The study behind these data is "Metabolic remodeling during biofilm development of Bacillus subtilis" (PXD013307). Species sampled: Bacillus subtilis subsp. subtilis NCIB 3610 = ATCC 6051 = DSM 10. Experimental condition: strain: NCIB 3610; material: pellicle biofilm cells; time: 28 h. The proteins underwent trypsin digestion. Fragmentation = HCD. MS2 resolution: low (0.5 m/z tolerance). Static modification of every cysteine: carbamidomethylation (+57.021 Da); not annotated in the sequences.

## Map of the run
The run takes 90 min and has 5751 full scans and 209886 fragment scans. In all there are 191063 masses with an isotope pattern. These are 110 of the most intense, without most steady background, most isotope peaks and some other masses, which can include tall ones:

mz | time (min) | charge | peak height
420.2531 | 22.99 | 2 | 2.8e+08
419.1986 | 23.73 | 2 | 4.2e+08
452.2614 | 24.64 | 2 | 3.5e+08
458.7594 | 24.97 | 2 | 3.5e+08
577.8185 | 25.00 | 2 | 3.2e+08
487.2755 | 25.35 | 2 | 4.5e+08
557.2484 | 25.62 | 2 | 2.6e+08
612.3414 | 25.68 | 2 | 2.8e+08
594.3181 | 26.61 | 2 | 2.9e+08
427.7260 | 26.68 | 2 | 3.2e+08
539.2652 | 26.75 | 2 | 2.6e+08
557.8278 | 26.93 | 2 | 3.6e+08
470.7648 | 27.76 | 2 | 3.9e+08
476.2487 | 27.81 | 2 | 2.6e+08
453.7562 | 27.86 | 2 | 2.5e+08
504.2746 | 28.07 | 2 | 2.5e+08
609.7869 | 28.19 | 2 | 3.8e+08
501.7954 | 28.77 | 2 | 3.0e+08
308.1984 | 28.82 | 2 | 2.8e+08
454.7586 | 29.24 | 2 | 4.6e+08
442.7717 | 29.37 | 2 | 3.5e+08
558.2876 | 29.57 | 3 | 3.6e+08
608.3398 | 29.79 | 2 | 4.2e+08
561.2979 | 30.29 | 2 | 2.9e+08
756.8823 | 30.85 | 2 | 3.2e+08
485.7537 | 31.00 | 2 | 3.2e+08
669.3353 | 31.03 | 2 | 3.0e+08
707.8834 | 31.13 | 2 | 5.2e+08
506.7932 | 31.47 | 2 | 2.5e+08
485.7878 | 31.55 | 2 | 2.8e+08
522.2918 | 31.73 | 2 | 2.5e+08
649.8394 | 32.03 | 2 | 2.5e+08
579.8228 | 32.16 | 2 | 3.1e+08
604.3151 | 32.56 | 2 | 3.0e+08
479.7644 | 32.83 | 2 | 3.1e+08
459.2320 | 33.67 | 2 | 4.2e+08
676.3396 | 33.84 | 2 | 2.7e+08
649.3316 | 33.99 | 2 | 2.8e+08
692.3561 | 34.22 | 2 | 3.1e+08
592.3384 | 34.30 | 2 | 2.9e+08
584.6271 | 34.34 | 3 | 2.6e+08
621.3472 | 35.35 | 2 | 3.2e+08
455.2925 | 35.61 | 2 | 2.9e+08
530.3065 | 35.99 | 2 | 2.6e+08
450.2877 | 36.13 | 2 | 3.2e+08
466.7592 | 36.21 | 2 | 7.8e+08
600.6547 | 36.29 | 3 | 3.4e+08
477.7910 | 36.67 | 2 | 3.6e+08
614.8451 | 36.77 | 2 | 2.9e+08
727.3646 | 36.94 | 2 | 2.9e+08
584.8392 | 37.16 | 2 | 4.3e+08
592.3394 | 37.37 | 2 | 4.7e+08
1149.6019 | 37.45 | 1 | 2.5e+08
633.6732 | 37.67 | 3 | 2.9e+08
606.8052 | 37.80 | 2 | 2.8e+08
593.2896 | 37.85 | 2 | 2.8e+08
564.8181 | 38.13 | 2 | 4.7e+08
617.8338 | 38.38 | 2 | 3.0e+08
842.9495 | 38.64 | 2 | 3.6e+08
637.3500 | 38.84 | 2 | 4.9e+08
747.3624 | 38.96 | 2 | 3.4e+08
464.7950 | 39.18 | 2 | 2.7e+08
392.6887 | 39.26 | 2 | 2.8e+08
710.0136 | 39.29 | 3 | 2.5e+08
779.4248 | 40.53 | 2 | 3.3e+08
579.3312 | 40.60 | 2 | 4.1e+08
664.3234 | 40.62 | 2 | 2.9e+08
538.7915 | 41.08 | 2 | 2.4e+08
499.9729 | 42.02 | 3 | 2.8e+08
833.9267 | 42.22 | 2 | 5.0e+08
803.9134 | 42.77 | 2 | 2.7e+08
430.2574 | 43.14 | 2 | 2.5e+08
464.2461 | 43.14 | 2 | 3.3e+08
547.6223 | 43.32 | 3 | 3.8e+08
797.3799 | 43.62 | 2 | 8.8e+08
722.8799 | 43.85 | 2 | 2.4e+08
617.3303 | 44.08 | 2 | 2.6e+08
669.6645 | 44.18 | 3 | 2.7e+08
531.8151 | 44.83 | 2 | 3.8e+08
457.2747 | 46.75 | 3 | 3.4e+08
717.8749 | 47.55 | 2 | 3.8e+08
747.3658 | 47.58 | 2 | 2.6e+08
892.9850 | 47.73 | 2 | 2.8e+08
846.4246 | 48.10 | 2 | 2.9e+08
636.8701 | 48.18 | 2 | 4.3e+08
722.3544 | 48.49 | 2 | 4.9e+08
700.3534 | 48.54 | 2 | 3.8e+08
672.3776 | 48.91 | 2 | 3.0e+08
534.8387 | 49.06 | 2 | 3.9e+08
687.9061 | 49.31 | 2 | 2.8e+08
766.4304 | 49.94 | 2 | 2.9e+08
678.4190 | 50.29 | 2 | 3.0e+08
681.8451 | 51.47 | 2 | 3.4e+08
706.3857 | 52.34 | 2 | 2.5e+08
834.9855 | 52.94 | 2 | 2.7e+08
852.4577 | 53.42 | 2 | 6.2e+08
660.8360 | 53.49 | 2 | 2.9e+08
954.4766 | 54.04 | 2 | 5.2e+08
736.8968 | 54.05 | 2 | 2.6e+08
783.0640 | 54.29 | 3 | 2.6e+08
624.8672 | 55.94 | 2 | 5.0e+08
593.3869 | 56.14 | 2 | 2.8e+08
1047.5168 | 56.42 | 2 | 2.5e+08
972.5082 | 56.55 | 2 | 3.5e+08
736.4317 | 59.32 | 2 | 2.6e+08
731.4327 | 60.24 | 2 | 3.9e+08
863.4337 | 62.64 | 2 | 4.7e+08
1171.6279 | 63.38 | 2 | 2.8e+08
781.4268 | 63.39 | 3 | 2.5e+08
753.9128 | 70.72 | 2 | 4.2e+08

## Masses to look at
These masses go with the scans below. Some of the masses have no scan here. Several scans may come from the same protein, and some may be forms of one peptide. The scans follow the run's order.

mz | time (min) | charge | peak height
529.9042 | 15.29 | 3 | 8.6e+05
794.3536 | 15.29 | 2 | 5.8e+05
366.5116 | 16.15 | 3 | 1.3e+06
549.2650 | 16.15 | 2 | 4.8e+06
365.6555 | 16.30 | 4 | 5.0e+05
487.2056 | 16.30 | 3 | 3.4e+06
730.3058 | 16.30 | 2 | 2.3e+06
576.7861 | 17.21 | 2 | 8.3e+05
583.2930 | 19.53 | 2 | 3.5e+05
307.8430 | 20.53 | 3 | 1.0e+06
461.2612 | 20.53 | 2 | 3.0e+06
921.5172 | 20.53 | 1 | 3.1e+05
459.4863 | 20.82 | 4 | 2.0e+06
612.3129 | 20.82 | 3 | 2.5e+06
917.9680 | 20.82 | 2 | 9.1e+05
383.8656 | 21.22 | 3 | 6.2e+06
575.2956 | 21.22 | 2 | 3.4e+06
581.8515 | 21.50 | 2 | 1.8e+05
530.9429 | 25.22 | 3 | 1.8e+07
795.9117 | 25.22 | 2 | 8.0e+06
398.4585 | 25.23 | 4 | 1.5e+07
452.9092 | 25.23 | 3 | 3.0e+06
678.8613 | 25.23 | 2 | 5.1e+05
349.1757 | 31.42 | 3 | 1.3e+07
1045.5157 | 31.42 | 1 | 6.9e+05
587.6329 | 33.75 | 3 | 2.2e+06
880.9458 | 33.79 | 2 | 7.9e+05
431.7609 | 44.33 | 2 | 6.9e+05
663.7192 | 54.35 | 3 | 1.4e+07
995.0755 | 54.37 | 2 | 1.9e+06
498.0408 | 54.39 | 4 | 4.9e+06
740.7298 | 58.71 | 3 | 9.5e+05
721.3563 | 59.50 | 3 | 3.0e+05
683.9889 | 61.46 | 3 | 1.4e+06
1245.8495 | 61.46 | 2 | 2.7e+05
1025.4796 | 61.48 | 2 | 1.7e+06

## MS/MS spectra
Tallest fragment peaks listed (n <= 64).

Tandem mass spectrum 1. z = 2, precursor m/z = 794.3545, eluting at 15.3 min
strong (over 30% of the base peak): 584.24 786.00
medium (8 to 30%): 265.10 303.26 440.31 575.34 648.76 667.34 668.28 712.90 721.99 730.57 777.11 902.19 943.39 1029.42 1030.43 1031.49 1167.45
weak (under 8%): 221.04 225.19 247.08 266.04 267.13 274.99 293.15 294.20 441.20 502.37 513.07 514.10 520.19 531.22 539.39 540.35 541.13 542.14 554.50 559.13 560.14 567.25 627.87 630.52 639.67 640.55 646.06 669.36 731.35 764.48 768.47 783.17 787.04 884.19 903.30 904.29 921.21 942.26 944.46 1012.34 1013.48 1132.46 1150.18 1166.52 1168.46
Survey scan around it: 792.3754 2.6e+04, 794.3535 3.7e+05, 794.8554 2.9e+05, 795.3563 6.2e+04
Leading candidate: EYEHSCDNLHRK
Probability: 99%
Protein: UPF0111 protein YkaA (ykaA, O34454)
Fragment matches: 584.24 -> y9^2, 648.76 -> y10^2, 265.10 -> a2, 303.26 -> y2, 667.34 -> y5, 1029.42 -> y8, 440.31 -> y3, 559.13 -> b4, 293.15 -> b2, 541.13 -> b4-H2O, 274.99 -> b2-H2O, 1166.52 -> y9, 1012.34 -> y8-NH3, 646.06 -> b5, 560.14 -> b4+i, 1013.48 -> y8-NH3+i, 921.21 -> b7, 531.22 -> a4

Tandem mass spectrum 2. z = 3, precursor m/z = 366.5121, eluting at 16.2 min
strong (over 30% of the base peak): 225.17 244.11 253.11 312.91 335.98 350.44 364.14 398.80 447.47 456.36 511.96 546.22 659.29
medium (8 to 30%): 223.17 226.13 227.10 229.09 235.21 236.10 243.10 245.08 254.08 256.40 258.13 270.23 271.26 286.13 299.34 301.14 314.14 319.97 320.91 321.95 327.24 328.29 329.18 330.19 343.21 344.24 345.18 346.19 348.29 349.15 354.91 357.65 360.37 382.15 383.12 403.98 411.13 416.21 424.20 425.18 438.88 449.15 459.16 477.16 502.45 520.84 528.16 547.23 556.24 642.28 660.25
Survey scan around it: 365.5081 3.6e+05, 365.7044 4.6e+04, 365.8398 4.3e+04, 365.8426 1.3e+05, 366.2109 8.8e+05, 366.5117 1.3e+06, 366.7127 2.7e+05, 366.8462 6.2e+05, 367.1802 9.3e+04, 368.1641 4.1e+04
Leading candidate: GEDHISNTPK
Probability: 99%
Protein: Glutamate--tRNA ligase (gltX, P22250)
Fragment matches: 244.11 -> y2, 546.22 -> y5, 659.29 -> y6, 456.36 -> y8^2, 398.80 -> y7^2, 345.18 -> y3, 660.25 -> y6+i, 547.23 -> y5+i, 459.16 -> y4, 520.84 -> y9^2

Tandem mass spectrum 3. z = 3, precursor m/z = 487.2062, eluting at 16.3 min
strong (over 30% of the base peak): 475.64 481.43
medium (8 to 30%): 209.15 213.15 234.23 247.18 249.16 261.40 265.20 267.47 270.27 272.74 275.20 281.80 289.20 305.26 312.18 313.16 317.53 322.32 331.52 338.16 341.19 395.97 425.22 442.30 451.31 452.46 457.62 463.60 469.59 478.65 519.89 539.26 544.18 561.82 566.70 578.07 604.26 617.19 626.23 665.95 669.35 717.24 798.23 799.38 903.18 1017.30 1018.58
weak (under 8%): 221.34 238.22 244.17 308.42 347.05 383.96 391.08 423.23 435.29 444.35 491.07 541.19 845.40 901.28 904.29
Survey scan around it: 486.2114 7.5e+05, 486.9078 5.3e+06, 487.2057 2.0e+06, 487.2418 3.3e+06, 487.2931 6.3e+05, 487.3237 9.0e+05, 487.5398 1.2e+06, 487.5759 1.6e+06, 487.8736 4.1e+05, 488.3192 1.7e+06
Against scan 1, this peptide measures about 128.10 Da lighter. Shifted by that mass, divided by the ion's charge: scan 1's y3 to 312.18 (y2 here), y5 to 539.26 (y4 here), y8 to 901.28 (y7 here), y9^2 to 519.89 (y8^2 here).
Leading candidate: EYEHSCDNLHR
Probability: 99%
Protein: UPF0111 protein YkaA (ykaA, O34454)
Fragment matches: 481.43 -> parent-H2O^3, 312.18 -> y2, 275.20 -> b2-H2O, 519.89 -> y8^2, 425.22 -> y3, 270.27 -> y4^2, 265.20 -> a2, 451.31 -> y7^2, 665.95 -> y10^2, 539.26 -> y4, 541.19 -> b4-H2O, 901.28 -> y7, 347.05 -> y8^3, 444.35 -> y10^3

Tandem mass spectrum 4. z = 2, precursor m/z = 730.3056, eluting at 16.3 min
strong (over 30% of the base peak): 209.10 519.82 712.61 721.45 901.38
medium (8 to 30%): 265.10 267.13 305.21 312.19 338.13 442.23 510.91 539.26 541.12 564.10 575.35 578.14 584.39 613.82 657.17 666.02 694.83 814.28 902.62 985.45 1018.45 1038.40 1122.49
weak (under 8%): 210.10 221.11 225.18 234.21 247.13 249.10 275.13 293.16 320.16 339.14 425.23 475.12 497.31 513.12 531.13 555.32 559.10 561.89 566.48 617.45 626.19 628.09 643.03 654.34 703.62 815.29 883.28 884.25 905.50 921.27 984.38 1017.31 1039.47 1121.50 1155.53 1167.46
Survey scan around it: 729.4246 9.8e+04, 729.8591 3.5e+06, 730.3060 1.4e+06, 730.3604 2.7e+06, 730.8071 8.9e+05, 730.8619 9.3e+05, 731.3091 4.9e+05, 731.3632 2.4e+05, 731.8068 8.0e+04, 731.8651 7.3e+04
Same neutral mass as scan 3, at another charge and at about the same time. The peaks in common include that scan's y2, y3, y4, y7, y8^2 and y10^2.
Leading candidate: EYEHSCDNLHR
Probability: 99%
Protein: UPF0111 protein YkaA (ykaA, O34454)
Fragment matches: 721.45 -> parent-H2O^2, 901.38 -> y7, 519.82 -> y8^2, 539.26 -> y4, 814.28 -> y6, 265.10 -> a2, 1038.40 -> y8, 510.91 -> y8-H2O^2, 666.02 -> y10^2, 584.39 -> y9^2, 312.19 -> y2, 442.23 -> y7-H2O^2, 541.12 -> b4-H2O, 654.34 -> y5, 1017.31 -> b8-H2O, 559.10 -> b4, 1167.46 -> y9, 1039.47 -> y8+i, 815.29 -> y6+i, 293.16 -> b2, 531.13 -> a4, 425.23 -> y3, 921.27 -> b7, 884.25 -> y7-NH3, 275.13 -> b2-H2O, 883.28 -> y7-H2O

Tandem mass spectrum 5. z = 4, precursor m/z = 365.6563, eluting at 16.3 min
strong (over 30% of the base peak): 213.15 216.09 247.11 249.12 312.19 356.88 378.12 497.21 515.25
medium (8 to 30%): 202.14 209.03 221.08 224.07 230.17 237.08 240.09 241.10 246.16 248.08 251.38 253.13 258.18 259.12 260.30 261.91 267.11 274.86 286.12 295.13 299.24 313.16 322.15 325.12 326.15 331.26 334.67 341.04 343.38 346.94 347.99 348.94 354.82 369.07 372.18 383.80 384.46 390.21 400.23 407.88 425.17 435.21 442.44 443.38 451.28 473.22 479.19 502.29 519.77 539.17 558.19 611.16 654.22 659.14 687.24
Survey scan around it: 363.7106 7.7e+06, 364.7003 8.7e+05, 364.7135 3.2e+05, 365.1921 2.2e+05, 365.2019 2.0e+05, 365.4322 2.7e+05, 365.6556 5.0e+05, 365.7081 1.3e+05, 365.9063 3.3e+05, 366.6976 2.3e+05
The same neutral mass as scan 4, in a different charge state and at about the same time. Shared peaks include scan 4's y2, y3, y4, y5 and y8^2.
Leading candidate: EYEHSCDNLHR
Probability: 99%
Protein: UPF0111 protein YkaA (ykaA, O34454)
Fragment matches: 312.19 -> y2, 451.28 -> y7^2, 425.17 -> y3, 519.77 -> y8^2, 539.17 -> y4, 654.22 -> y5, 407.88 -> y6^2

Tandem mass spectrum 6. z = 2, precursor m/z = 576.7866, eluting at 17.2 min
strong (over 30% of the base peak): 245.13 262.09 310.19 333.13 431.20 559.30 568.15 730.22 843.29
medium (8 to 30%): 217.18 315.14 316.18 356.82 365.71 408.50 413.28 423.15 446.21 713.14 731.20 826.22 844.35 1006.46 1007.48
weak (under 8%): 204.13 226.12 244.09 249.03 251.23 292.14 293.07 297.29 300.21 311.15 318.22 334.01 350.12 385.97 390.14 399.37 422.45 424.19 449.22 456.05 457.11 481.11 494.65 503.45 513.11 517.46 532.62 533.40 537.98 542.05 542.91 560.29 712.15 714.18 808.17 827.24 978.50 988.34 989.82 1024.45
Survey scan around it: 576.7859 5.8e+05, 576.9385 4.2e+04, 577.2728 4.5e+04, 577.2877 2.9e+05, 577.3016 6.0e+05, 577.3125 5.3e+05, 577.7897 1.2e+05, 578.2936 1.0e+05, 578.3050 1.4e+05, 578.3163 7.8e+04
Leading candidate: QSERNDIYK
Probability: 99%
Protein: Glutamate--tRNA ligase (gltX, P22250)
Fragment matches: 730.22 -> b6, 843.29 -> b7, 310.19 -> y2, 1006.46 -> b8 or y8-H2O, 713.14 -> b6-NH3, 423.15 -> y3, 844.35 -> b7+i, 365.71 -> b6^2, 731.20 -> b6+i, 826.22 -> b7-NH3, 413.28 -> b7-H2O^2, 292.14 -> y2-H2O, 1024.45 -> y8, 827.24 -> b7-NH3+i, 712.15 -> b6-H2O, 714.18 -> b6-NH3+i, 988.34 -> b8-H2O, 424.19 -> y3+i

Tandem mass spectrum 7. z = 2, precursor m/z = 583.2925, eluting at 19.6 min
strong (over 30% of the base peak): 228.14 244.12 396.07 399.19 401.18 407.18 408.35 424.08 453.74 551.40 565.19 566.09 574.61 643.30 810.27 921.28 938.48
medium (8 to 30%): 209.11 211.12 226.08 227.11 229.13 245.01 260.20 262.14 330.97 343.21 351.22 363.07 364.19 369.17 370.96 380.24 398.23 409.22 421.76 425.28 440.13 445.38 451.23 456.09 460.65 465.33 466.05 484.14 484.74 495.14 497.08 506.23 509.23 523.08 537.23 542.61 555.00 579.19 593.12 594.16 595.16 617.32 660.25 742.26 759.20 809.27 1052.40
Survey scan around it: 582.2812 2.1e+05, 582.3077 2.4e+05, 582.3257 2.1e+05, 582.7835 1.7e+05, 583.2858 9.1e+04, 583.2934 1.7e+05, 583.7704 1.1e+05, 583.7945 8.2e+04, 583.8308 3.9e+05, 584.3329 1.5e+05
Leading candidate: GDNHVHVM(+15.99)IK
Probability: 99%
Protein: UPF0111 protein YkaA (ykaA, O34454)
Fragment matches: 574.61 -> parent-H2O^2, 453.74 -> b8^2, 643.30 -> y5, 407.18 -> y3, 396.07 -> a4, 424.08 -> b4, 506.23 -> y4, 523.08 -> b5, 495.14 -> a5, 742.26 -> b7-NH3 or y6, 260.20 -> y2, 759.20 -> b7, 660.25 -> b6

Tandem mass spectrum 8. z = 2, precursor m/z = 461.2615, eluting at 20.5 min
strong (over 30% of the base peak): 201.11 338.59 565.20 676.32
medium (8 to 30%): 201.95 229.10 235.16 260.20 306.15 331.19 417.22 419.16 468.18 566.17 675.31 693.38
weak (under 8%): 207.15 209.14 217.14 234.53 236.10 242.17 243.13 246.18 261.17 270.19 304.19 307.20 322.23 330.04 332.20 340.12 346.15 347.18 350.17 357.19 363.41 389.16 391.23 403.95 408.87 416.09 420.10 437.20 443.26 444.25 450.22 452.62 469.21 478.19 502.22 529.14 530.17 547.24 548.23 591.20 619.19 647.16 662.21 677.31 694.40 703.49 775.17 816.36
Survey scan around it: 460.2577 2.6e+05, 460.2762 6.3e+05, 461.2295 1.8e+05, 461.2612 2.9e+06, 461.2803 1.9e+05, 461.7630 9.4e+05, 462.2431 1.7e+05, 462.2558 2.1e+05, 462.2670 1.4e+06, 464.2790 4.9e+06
Leading candidate: DIQPHAIK
Probability: 99%
Protein: UPF0111 protein YkaA (ykaA, O34454)
Fragment matches: 201.11 -> a2, 565.20 -> y5, 676.32 -> y6-NH3, 229.10 -> b2, 566.17 -> y5+i, 468.18 -> y4, 331.19 -> y3, 693.38 -> y6, 260.20 -> y2, 677.31 -> y6-NH3+i, 357.19 -> b3, 469.21 -> y4+i, 662.21 -> b6, 242.17 -> y2-H2O, 694.40 -> y6+i, 591.20 -> b5

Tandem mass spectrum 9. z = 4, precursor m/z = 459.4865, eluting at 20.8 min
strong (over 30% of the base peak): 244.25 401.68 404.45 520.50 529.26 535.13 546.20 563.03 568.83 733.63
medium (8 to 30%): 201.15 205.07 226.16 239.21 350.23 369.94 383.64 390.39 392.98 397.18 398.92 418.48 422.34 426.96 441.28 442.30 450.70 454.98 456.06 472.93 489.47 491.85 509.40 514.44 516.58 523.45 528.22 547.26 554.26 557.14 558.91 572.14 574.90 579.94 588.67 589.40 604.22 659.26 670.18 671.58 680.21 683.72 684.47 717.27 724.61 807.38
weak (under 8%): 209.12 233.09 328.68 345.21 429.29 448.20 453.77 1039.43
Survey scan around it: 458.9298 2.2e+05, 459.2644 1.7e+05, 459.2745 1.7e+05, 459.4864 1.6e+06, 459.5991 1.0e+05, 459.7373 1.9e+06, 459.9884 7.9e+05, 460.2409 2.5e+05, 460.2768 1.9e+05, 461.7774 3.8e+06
Against scan 2, this peptide measures about 737.40 Da heavier. The peaks in common include scan 2's y2, y3, y5 and y6.
Leading candidate: MTHVLRGEDHISNTPK
Probability: 99%
Protein: Glutamate--tRNA ligase (gltX, P22250)
Fragment matches: 535.13 -> y14^3, 568.83 -> y15^3, 546.20 -> y5, 244.25 -> y2, 733.63 -> y13^2, 520.50 -> b9^2 or y9^2, 454.98 -> parent-H2O^4, 489.47 -> y13^3, 588.67 -> b10^2, 659.26 -> y6, 205.07 -> a2, 226.16 -> y2-H2O or b4-H2O^2, 547.26 -> y5+i, 579.94 -> b10-H2O^2, 683.72 -> y12^2, 369.94 -> b3 or b6^2, 528.22 -> y5-H2O, 233.09 -> b2, 1039.43 -> b9, 345.21 -> y3

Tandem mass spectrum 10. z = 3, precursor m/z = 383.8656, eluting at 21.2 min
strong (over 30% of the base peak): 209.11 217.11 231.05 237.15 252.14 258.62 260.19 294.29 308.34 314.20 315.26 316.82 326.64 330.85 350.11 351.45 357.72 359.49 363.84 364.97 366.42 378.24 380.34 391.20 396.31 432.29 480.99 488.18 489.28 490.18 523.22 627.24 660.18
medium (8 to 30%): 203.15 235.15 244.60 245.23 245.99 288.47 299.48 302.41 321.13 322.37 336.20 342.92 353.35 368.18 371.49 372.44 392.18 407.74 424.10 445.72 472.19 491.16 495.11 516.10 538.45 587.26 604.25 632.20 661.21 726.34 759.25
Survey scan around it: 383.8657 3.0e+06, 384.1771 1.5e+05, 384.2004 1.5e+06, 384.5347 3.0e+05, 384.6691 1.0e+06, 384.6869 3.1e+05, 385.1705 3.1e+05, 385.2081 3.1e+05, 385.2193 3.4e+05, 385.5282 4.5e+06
Against scan 7, the neutral mass is about 16.00 Da lighter. Shared peaks include that scan's b4, b5, b6, b7 and y2. Shifted by that mass, divided by the ion's charge: that scan's b8^2 to 445.72, y3 to 391.20, y4 to 490.18, y5 to 627.24.
Leading candidate: GDNHVHVMIK
Probability: 99%
Protein: UPF0111 protein YkaA (ykaA, O34454)
Fragment matches: 380.34 -> b7^2, 260.19 -> y2, 330.85 -> b6^2, 391.20 -> y3, 660.18 -> b6, 490.18 -> y4, 432.29 -> y7^2, 314.20 -> y5^2, 523.22 -> b5, 363.84 -> y6^2, 627.24 -> y5, 759.25 -> b7, 445.72 -> b8^2, 424.10 -> b4, 661.21 -> b6+i, 726.34 -> y6, 392.18 -> y3+i, 491.16 -> y4+i

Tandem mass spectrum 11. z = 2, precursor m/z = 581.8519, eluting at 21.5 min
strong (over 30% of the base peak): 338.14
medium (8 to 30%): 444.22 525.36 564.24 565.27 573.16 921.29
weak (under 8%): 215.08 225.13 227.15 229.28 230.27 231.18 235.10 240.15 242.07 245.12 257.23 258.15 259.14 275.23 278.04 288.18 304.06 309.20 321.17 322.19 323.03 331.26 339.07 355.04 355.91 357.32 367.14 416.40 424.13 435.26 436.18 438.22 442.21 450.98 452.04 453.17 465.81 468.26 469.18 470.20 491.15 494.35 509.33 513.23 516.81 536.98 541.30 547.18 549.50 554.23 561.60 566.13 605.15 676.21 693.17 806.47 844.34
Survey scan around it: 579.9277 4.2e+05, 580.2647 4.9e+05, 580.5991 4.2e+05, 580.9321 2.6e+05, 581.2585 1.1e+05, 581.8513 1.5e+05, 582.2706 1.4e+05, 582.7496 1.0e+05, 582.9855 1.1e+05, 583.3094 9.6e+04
Compared with scan 8, this peptide measures about 241.18 Da heavier. The peaks in common include scan 8's y3, y4 and y5. Shifted by that mass: scan 8's b2 to 470.20 (b4 here).
Leading candidate: LKDIQPHAIK
Probability: 99%
Protein: UPF0111 protein YkaA (ykaA, O34454)
Fragment matches: 338.14 -> y6-H2O^2, 921.29 -> y8, 565.27 -> y5, 525.36 -> y9^2, 470.20 -> b4, 468.26 -> y4, 453.17 -> b4-NH3, 806.47 -> y7, 442.21 -> a4, 331.26 -> y3, 566.13 -> y5+i, 469.18 -> y4+i, 225.13 -> b2-NH3

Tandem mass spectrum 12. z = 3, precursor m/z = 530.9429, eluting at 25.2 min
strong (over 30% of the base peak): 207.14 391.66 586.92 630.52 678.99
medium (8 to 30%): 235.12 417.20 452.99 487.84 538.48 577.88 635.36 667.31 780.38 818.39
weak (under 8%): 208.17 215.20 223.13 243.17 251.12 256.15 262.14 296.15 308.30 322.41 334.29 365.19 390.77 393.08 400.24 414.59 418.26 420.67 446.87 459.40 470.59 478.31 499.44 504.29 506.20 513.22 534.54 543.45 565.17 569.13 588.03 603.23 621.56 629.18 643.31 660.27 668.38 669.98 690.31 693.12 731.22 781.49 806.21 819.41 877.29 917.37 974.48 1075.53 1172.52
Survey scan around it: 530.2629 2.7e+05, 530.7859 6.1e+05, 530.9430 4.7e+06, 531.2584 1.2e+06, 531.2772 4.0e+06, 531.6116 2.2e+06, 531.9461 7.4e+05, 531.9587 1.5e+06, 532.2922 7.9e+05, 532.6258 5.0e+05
Leading candidate: YAPSPTGHLHIGNAR
Probability: 99%
Protein: Glutamate--tRNA ligase (gltX, P22250)
Fragment matches: 586.92 -> y11^2, 630.52 -> y12^2, 391.66 -> y11^3, 678.99 -> y13^2, 207.14 -> a2, 667.31 -> y6, 452.99 -> y13^3, 487.84 -> y9^2, 538.48 -> y10^2, 417.20 -> y4, 577.88 -> y11-H2O^2, 780.38 -> y7, 235.12 -> b2, 459.40 -> y8^2, 668.38 -> y6+i, 974.48 -> y9, 781.49 -> y7+i, 917.37 -> y8, 418.26 -> y4+i, 1075.53 -> y10, 390.77 -> y7^2, 513.22 -> y5-NH3, 1172.52 -> y11

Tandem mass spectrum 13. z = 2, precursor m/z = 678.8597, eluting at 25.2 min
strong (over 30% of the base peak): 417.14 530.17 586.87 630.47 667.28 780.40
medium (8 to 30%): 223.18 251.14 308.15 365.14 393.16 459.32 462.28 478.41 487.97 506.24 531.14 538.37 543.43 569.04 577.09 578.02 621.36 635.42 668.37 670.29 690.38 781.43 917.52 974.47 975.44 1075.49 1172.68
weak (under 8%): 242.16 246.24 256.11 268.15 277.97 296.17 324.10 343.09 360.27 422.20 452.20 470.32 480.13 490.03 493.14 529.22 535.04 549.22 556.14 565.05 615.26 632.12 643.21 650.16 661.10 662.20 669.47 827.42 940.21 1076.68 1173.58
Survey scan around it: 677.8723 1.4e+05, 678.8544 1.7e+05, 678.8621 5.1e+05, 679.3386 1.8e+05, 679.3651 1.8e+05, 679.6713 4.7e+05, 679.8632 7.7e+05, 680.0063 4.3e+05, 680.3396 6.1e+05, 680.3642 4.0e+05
Relative to scan 12, the neutral mass is about 234.10 Da lighter. The two peak together, so the shorter may have broken off the longer in the ion source. Recurring here: that scan's y8^2, y9, y9^2, y10, y10^2, y11, y11^2 and y12^2.
Leading candidate: PSPTGHLHIGNAR
Probability: 99%
Protein: Glutamate--tRNA ligase (gltX, P22250)
Fragment matches: 586.87 -> y11^2, 667.28 -> y6, 780.40 -> y7, 417.14 -> y4, 630.47 -> y12^2, 530.17 -> y5, 917.52 -> y8, 487.97 -> y9^2, 974.47 -> y9, 538.37 -> y10^2, 1075.49 -> y10, 1172.68 -> y11, 365.14 -> b4-H2O, 668.37 -> y6+i, 459.32 -> y8^2, 690.38 -> b7, 781.43 -> y7+i, 975.44 -> y9+i, 621.36 -> y12-H2O^2, 577.09 -> b6, 531.14 -> y5+i, 360.27 -> y3, 343.09 -> y3-NH3, 1076.68 -> y10+i, 549.22 -> a6, 246.24 -> y2, 1173.58 -> y11+i, 827.42 -> b8, 422.20 -> b5-H2O

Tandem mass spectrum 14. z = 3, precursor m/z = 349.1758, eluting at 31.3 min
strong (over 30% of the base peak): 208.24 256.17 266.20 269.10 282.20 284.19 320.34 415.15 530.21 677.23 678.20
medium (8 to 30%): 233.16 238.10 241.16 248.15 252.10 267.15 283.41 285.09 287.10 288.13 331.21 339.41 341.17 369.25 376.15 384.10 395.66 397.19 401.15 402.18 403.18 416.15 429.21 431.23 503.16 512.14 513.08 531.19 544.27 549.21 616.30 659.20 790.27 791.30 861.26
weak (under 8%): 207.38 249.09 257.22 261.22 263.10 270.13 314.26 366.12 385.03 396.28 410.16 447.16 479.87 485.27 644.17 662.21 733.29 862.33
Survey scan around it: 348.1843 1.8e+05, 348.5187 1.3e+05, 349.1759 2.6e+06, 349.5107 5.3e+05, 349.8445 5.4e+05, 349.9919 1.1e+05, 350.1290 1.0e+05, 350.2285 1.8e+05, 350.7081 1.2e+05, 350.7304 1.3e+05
Leading candidate: SPALFDMHK
Probability: 99%
Protein: Glutamate--tRNA ligase (gltX, P22250)
Fragment matches: 677.23 -> y5, 284.19 -> y2, 530.21 -> y4, 320.34 -> y8^3, 415.15 -> y3, 256.17 -> b3, 208.24 -> y3^2, 678.20 -> y5+i, 790.27 -> y6, 339.41 -> y5^2, 861.26 -> y7, 416.15 -> y3+i, 431.23 -> y7^2, 395.66 -> y6^2, 238.10 -> b3-H2O, 791.30 -> y6+i, 397.19 -> y3-H2O, 369.25 -> b4, 862.33 -> y7+i, 479.87 -> y8^2

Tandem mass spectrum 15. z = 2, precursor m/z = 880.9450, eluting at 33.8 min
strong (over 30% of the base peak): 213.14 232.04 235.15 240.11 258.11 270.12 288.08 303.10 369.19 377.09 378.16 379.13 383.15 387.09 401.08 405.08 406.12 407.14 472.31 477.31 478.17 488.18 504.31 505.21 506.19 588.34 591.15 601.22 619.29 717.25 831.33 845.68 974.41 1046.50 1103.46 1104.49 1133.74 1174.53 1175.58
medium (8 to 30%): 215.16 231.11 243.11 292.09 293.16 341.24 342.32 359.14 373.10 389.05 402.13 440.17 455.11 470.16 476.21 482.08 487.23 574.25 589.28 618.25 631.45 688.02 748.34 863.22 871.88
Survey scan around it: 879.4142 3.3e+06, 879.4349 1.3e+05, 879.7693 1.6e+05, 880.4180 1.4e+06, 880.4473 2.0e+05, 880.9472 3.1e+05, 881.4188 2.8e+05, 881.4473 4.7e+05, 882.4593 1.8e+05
Leading candidate: VGTELSAEEQEWVRK
Probability: 99%
Protein: Glutamate--tRNA ligase (gltX, P22250)
Fragment matches: 1174.53 -> y9, 1103.46 -> y8, 387.09 -> b4, 588.34 -> y4, 303.10 -> y2, 974.41 -> y7, 258.11 -> b3, 240.11 -> b3-H2O, 1175.58 -> y9+i, 831.33 -> y14^2, 717.25 -> y5, 1104.49 -> y8+i, 871.88 -> parent-H2O^2, 589.28 -> y4+i, 359.14 -> a4, 631.45 -> y10^2, 482.08 -> b5-H2O, 688.02 -> y11^2

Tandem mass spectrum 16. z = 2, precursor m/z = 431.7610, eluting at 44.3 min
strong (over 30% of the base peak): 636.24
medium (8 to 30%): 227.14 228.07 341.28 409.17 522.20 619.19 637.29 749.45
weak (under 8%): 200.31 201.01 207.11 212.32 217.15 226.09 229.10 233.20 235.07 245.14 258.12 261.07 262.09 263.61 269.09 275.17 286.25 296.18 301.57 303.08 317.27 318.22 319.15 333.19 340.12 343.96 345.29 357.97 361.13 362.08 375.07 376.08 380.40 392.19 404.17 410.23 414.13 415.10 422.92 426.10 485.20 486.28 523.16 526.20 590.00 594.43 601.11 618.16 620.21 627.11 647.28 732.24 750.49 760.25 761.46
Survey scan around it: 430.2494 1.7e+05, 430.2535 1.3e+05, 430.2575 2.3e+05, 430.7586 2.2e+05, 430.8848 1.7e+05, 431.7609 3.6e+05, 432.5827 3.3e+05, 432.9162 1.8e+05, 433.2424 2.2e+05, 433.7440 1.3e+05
Leading candidate: LLNIFSR
Probability: 75%
Could also be: LLNLFSR [20%]
Leucine and isoleucine cannot be told apart here.
Protein: Response regulator aspartate phosphatase E (rapE, P45943)
Fragment matches under the best match: 636.24 -> y5, 409.17 -> y3, 749.45 -> y6, 227.14 -> b2, 522.20 -> y4, 637.29 -> y5+i, 619.19 -> y5-NH3, 341.28 -> b3, 262.09 -> y2, 392.19 -> y3-NH3, 523.16 -> y4+i, 245.14 -> y2-NH3, 410.23 -> y3+i, 750.49 -> y6+i, 620.21 -> y5-NH3+i

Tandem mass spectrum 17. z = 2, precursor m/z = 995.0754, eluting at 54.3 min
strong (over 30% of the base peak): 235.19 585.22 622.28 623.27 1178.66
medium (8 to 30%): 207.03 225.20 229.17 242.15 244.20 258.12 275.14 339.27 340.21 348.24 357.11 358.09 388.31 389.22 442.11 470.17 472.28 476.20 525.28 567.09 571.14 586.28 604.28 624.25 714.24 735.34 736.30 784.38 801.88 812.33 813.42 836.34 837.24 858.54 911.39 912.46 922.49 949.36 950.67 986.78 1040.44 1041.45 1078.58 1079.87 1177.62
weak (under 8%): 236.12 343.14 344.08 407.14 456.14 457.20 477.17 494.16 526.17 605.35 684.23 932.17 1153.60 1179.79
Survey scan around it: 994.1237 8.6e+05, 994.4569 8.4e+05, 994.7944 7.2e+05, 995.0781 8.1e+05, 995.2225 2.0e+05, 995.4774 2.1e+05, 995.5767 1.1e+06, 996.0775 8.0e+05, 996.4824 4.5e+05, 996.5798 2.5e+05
Leading candidate: KLDLDQVVELTLPHLQK
Probability: 99%
Protein: Glutamate--tRNA ligase (gltX, P22250)
Fragment matches: 622.28 -> y5, 585.22 -> b5, 388.31 -> y3, 812.33 -> b7, 1177.62 -> y10, 357.11 -> b3, 813.42 -> b7+i, 836.34 -> y7, 525.28 -> y4, 586.28 -> b5+i, 735.34 -> y6, 1078.58 -> y9, 470.17 -> b4, 784.38 -> a7, 604.28 -> y5-H2O, 275.14 -> y2, 911.39 -> b8, 242.15 -> b2, 949.36 -> y8, 389.22 -> y3+i, 1040.44 -> b9, 358.09 -> b3+i, 736.30 -> y6+i, 684.23 -> b12^2, 1153.60 -> b10, 456.14 -> b8^2

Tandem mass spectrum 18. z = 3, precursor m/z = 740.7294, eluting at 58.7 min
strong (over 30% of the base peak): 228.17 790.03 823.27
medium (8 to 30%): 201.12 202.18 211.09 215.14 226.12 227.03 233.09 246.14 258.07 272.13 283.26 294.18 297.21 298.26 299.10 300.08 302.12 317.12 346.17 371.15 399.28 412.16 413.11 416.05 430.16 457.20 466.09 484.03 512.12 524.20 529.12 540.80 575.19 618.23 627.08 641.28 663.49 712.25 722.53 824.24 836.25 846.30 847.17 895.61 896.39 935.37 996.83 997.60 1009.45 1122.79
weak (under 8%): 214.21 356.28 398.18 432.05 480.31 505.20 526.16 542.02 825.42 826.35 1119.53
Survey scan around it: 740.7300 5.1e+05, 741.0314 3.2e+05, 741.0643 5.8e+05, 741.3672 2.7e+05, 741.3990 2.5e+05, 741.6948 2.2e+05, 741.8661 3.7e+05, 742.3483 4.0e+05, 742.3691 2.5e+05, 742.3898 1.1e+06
Leading candidate: INSDVLPQAYHDLALIYFK
Probability: 90%
Protein: Response regulator aspartate phosphatase E (rapE, P45943)
Fragment matches: 790.03 -> y13^2, 228.17 -> b2, 457.20 -> y3, 294.18 -> y2, 413.11 -> b4-NH3, 211.09 -> b2-NH3, 297.21 -> b3-H2O, 896.39 -> y15^2, 430.16 -> b4, 412.16 -> b4-H2O, 529.12 -> b5, 1119.53 -> y9

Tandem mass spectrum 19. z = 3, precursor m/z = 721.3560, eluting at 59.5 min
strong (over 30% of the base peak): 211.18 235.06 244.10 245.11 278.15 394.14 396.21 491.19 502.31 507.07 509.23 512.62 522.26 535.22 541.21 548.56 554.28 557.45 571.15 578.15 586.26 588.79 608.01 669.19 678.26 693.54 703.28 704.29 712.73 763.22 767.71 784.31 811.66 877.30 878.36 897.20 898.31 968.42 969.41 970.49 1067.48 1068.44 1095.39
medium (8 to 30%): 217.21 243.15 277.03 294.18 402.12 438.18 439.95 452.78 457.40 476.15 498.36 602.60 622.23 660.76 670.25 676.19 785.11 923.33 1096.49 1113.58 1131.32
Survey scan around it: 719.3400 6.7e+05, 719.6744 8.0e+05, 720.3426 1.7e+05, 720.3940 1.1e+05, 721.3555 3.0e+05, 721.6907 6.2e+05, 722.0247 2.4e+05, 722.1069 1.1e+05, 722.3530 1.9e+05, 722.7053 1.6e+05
Leading candidate: KDGTPTYNFAVAIDDYLMK
Probability: 99%
Protein: Glutamate--tRNA ligase (gltX, P22250)
Fragment matches: 968.42 -> y8, 877.30 -> b8, 784.31 -> y6, 1095.39 -> b10, 554.28 -> y4, 512.62 -> b9^2, 1067.48 -> y9, 278.15 -> y2, 669.19 -> y5, 763.22 -> b7, 244.10 -> b2, 1096.49 -> b10+i, 402.12 -> b4

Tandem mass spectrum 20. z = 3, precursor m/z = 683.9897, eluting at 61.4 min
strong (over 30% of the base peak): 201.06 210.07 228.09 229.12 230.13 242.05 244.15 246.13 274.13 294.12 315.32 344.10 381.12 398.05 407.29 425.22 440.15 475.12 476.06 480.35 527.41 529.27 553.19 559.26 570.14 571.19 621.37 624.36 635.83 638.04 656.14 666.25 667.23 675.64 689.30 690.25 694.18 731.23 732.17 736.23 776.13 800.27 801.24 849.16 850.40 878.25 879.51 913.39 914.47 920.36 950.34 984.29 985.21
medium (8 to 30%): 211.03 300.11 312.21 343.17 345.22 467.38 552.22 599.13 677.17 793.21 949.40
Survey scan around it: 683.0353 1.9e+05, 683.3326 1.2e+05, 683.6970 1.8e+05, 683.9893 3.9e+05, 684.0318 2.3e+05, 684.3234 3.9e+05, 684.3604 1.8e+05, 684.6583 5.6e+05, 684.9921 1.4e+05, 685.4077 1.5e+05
Leading candidate: DGTPTYNFAVAIDDYLM(+15.99)K
Probability: 90%
Protein: Glutamate--tRNA ligase (gltX, P22250)
Fragment matches: 800.27 -> y6, 274.13 -> b3, 913.39 -> y7, 984.29 -> y8, 294.12 -> y2, 801.24 -> y6+i, 914.47 -> y7+i, 570.14 -> y4, 407.29 -> y3, 246.13 -> a3, 949.40 -> b9-H2O, 343.17 -> y5^2 or a4, 552.22 -> y4-H2O

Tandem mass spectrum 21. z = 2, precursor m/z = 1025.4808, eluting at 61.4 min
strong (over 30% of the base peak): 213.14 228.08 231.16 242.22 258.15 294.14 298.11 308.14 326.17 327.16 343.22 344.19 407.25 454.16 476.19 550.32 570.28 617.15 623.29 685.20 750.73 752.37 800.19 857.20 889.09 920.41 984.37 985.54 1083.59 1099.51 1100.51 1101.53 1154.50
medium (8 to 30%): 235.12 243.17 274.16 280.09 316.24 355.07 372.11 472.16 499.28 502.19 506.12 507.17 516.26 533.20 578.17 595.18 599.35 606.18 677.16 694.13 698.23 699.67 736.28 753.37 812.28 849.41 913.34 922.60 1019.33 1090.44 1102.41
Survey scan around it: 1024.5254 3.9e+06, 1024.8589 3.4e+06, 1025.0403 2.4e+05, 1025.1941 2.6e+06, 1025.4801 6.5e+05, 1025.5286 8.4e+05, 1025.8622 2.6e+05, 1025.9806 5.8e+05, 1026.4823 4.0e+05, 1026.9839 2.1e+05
Same neutral mass as scan 20, at another charge and at about the same time. The peaks in common include scan 20's b3, y2, y3, y4, y6, y7 and y8.
Leading candidate: DGTPTYNFAVAIDDYLM(+15.99)K
Probability: 99%
Protein: Glutamate--tRNA ligase (gltX, P22250)
Fragment matches: 984.37 -> y8, 800.19 -> y6, 1154.50 -> y10, 1083.59 -> y9, 889.09 -> y15^2, 294.14 -> y2, 570.28 -> y4, 454.16 -> b5-H2O, 985.54 -> y8+i, 685.20 -> y5, 617.15 -> b6-H2O, 407.25 -> y3, 913.34 -> y7, 472.16 -> b5, 274.16 -> b3

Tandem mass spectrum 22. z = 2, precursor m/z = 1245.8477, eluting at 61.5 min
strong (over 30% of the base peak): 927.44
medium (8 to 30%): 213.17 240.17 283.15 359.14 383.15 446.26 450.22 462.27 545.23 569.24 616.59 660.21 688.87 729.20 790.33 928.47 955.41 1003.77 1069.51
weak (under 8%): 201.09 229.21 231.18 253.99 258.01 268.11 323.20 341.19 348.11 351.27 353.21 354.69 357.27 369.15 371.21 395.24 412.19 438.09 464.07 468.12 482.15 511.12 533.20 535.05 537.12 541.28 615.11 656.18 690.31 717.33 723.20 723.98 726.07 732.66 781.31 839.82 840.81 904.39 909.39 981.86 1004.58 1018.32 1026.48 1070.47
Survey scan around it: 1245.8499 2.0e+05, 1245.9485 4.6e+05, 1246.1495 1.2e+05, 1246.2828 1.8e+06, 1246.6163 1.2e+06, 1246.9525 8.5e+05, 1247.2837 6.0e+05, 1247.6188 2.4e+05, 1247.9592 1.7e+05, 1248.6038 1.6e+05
Leading candidate: unassigned

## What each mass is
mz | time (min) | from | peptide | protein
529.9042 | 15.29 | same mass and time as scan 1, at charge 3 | EYEHSCDNLHRK | ykaA
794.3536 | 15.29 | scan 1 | EYEHSCDNLHRK | ykaA
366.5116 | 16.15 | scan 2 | GEDHISNTPK | gltX
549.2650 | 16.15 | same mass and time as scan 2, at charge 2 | GEDHISNTPK | gltX
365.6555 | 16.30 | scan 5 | EYEHSCDNLHR | ykaA
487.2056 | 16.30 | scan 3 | EYEHSCDNLHR | ykaA
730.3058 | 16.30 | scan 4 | EYEHSCDNLHR | ykaA
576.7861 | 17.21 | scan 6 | QSERNDIYK | gltX
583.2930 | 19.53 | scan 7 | GDNHVHVM(+15.99)IK | ykaA
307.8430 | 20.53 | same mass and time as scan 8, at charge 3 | DIQPHAIK | ykaA
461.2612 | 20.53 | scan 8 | DIQPHAIK | ykaA
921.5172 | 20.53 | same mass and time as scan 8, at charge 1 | DIQPHAIK | ykaA
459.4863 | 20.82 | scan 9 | MTHVLRGEDHISNTPK | gltX
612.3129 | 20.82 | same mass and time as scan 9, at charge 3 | MTHVLRGEDHISNTPK | gltX
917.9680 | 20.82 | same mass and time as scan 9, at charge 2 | MTHVLRGEDHISNTPK | gltX
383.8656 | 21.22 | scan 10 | GDNHVHVMIK | ykaA
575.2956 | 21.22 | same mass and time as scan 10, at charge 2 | GDNHVHVMIK | ykaA
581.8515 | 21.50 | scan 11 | LKDIQPHAIK | ykaA
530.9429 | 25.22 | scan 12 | YAPSPTGHLHIGNAR | gltX
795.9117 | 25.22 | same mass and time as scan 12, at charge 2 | YAPSPTGHLHIGNAR | gltX
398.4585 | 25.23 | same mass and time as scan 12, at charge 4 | YAPSPTGHLHIGNAR | gltX
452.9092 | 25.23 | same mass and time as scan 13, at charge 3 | PSPTGHLHIGNAR | gltX
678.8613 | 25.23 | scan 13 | PSPTGHLHIGNAR | gltX
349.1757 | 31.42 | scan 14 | SPALFDMHK | gltX
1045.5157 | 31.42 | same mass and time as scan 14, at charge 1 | SPALFDMHK | gltX
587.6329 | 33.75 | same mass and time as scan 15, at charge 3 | VGTELSAEEQEWVRK | gltX
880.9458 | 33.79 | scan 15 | VGTELSAEEQEWVRK | gltX
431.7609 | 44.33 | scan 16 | LLNIFSR (I or L uncertain) | rapE
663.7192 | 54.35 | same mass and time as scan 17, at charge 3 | KLDLDQVVELTLPHLQK | gltX
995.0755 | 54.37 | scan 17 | KLDLDQVVELTLPHLQK | gltX
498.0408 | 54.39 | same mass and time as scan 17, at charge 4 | KLDLDQVVELTLPHLQK | gltX
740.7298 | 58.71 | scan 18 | INSDVLPQAYHDLALIYFK | rapE
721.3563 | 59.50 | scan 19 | KDGTPTYNFAVAIDDYLMK | gltX
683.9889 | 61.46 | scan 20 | DGTPTYNFAVAIDDYLM(+15.99)K | gltX
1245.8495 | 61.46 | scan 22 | no label | -
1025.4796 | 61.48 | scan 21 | DGTPTYNFAVAIDDYLM(+15.99)K | gltX

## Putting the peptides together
- Scans 1, 3, 4, 5, 7, 8, 10 and 11: 5 peptides of UPF0111 protein YkaA (ykaA, O34454). These scans cover residues 52-61, 135-144 and 147-158 of its 205 residues.
- Scans 2, 6, 9, 12, 13, 14, 15, 17, 19, 20 and 21: 10 peptides of Glutamate--tRNA ligase (gltX, P22250). These scans cover residues 9-23, 85-93, 190-224, 312-320, 331-347 and 351-365 of its 483 residues.
- Scans 16 and 18: 2 peptides of Response regulator aspartate phosphatase E (rapE, P45943). These scans cover residues 252-270 and 316-322 of its 375 residues.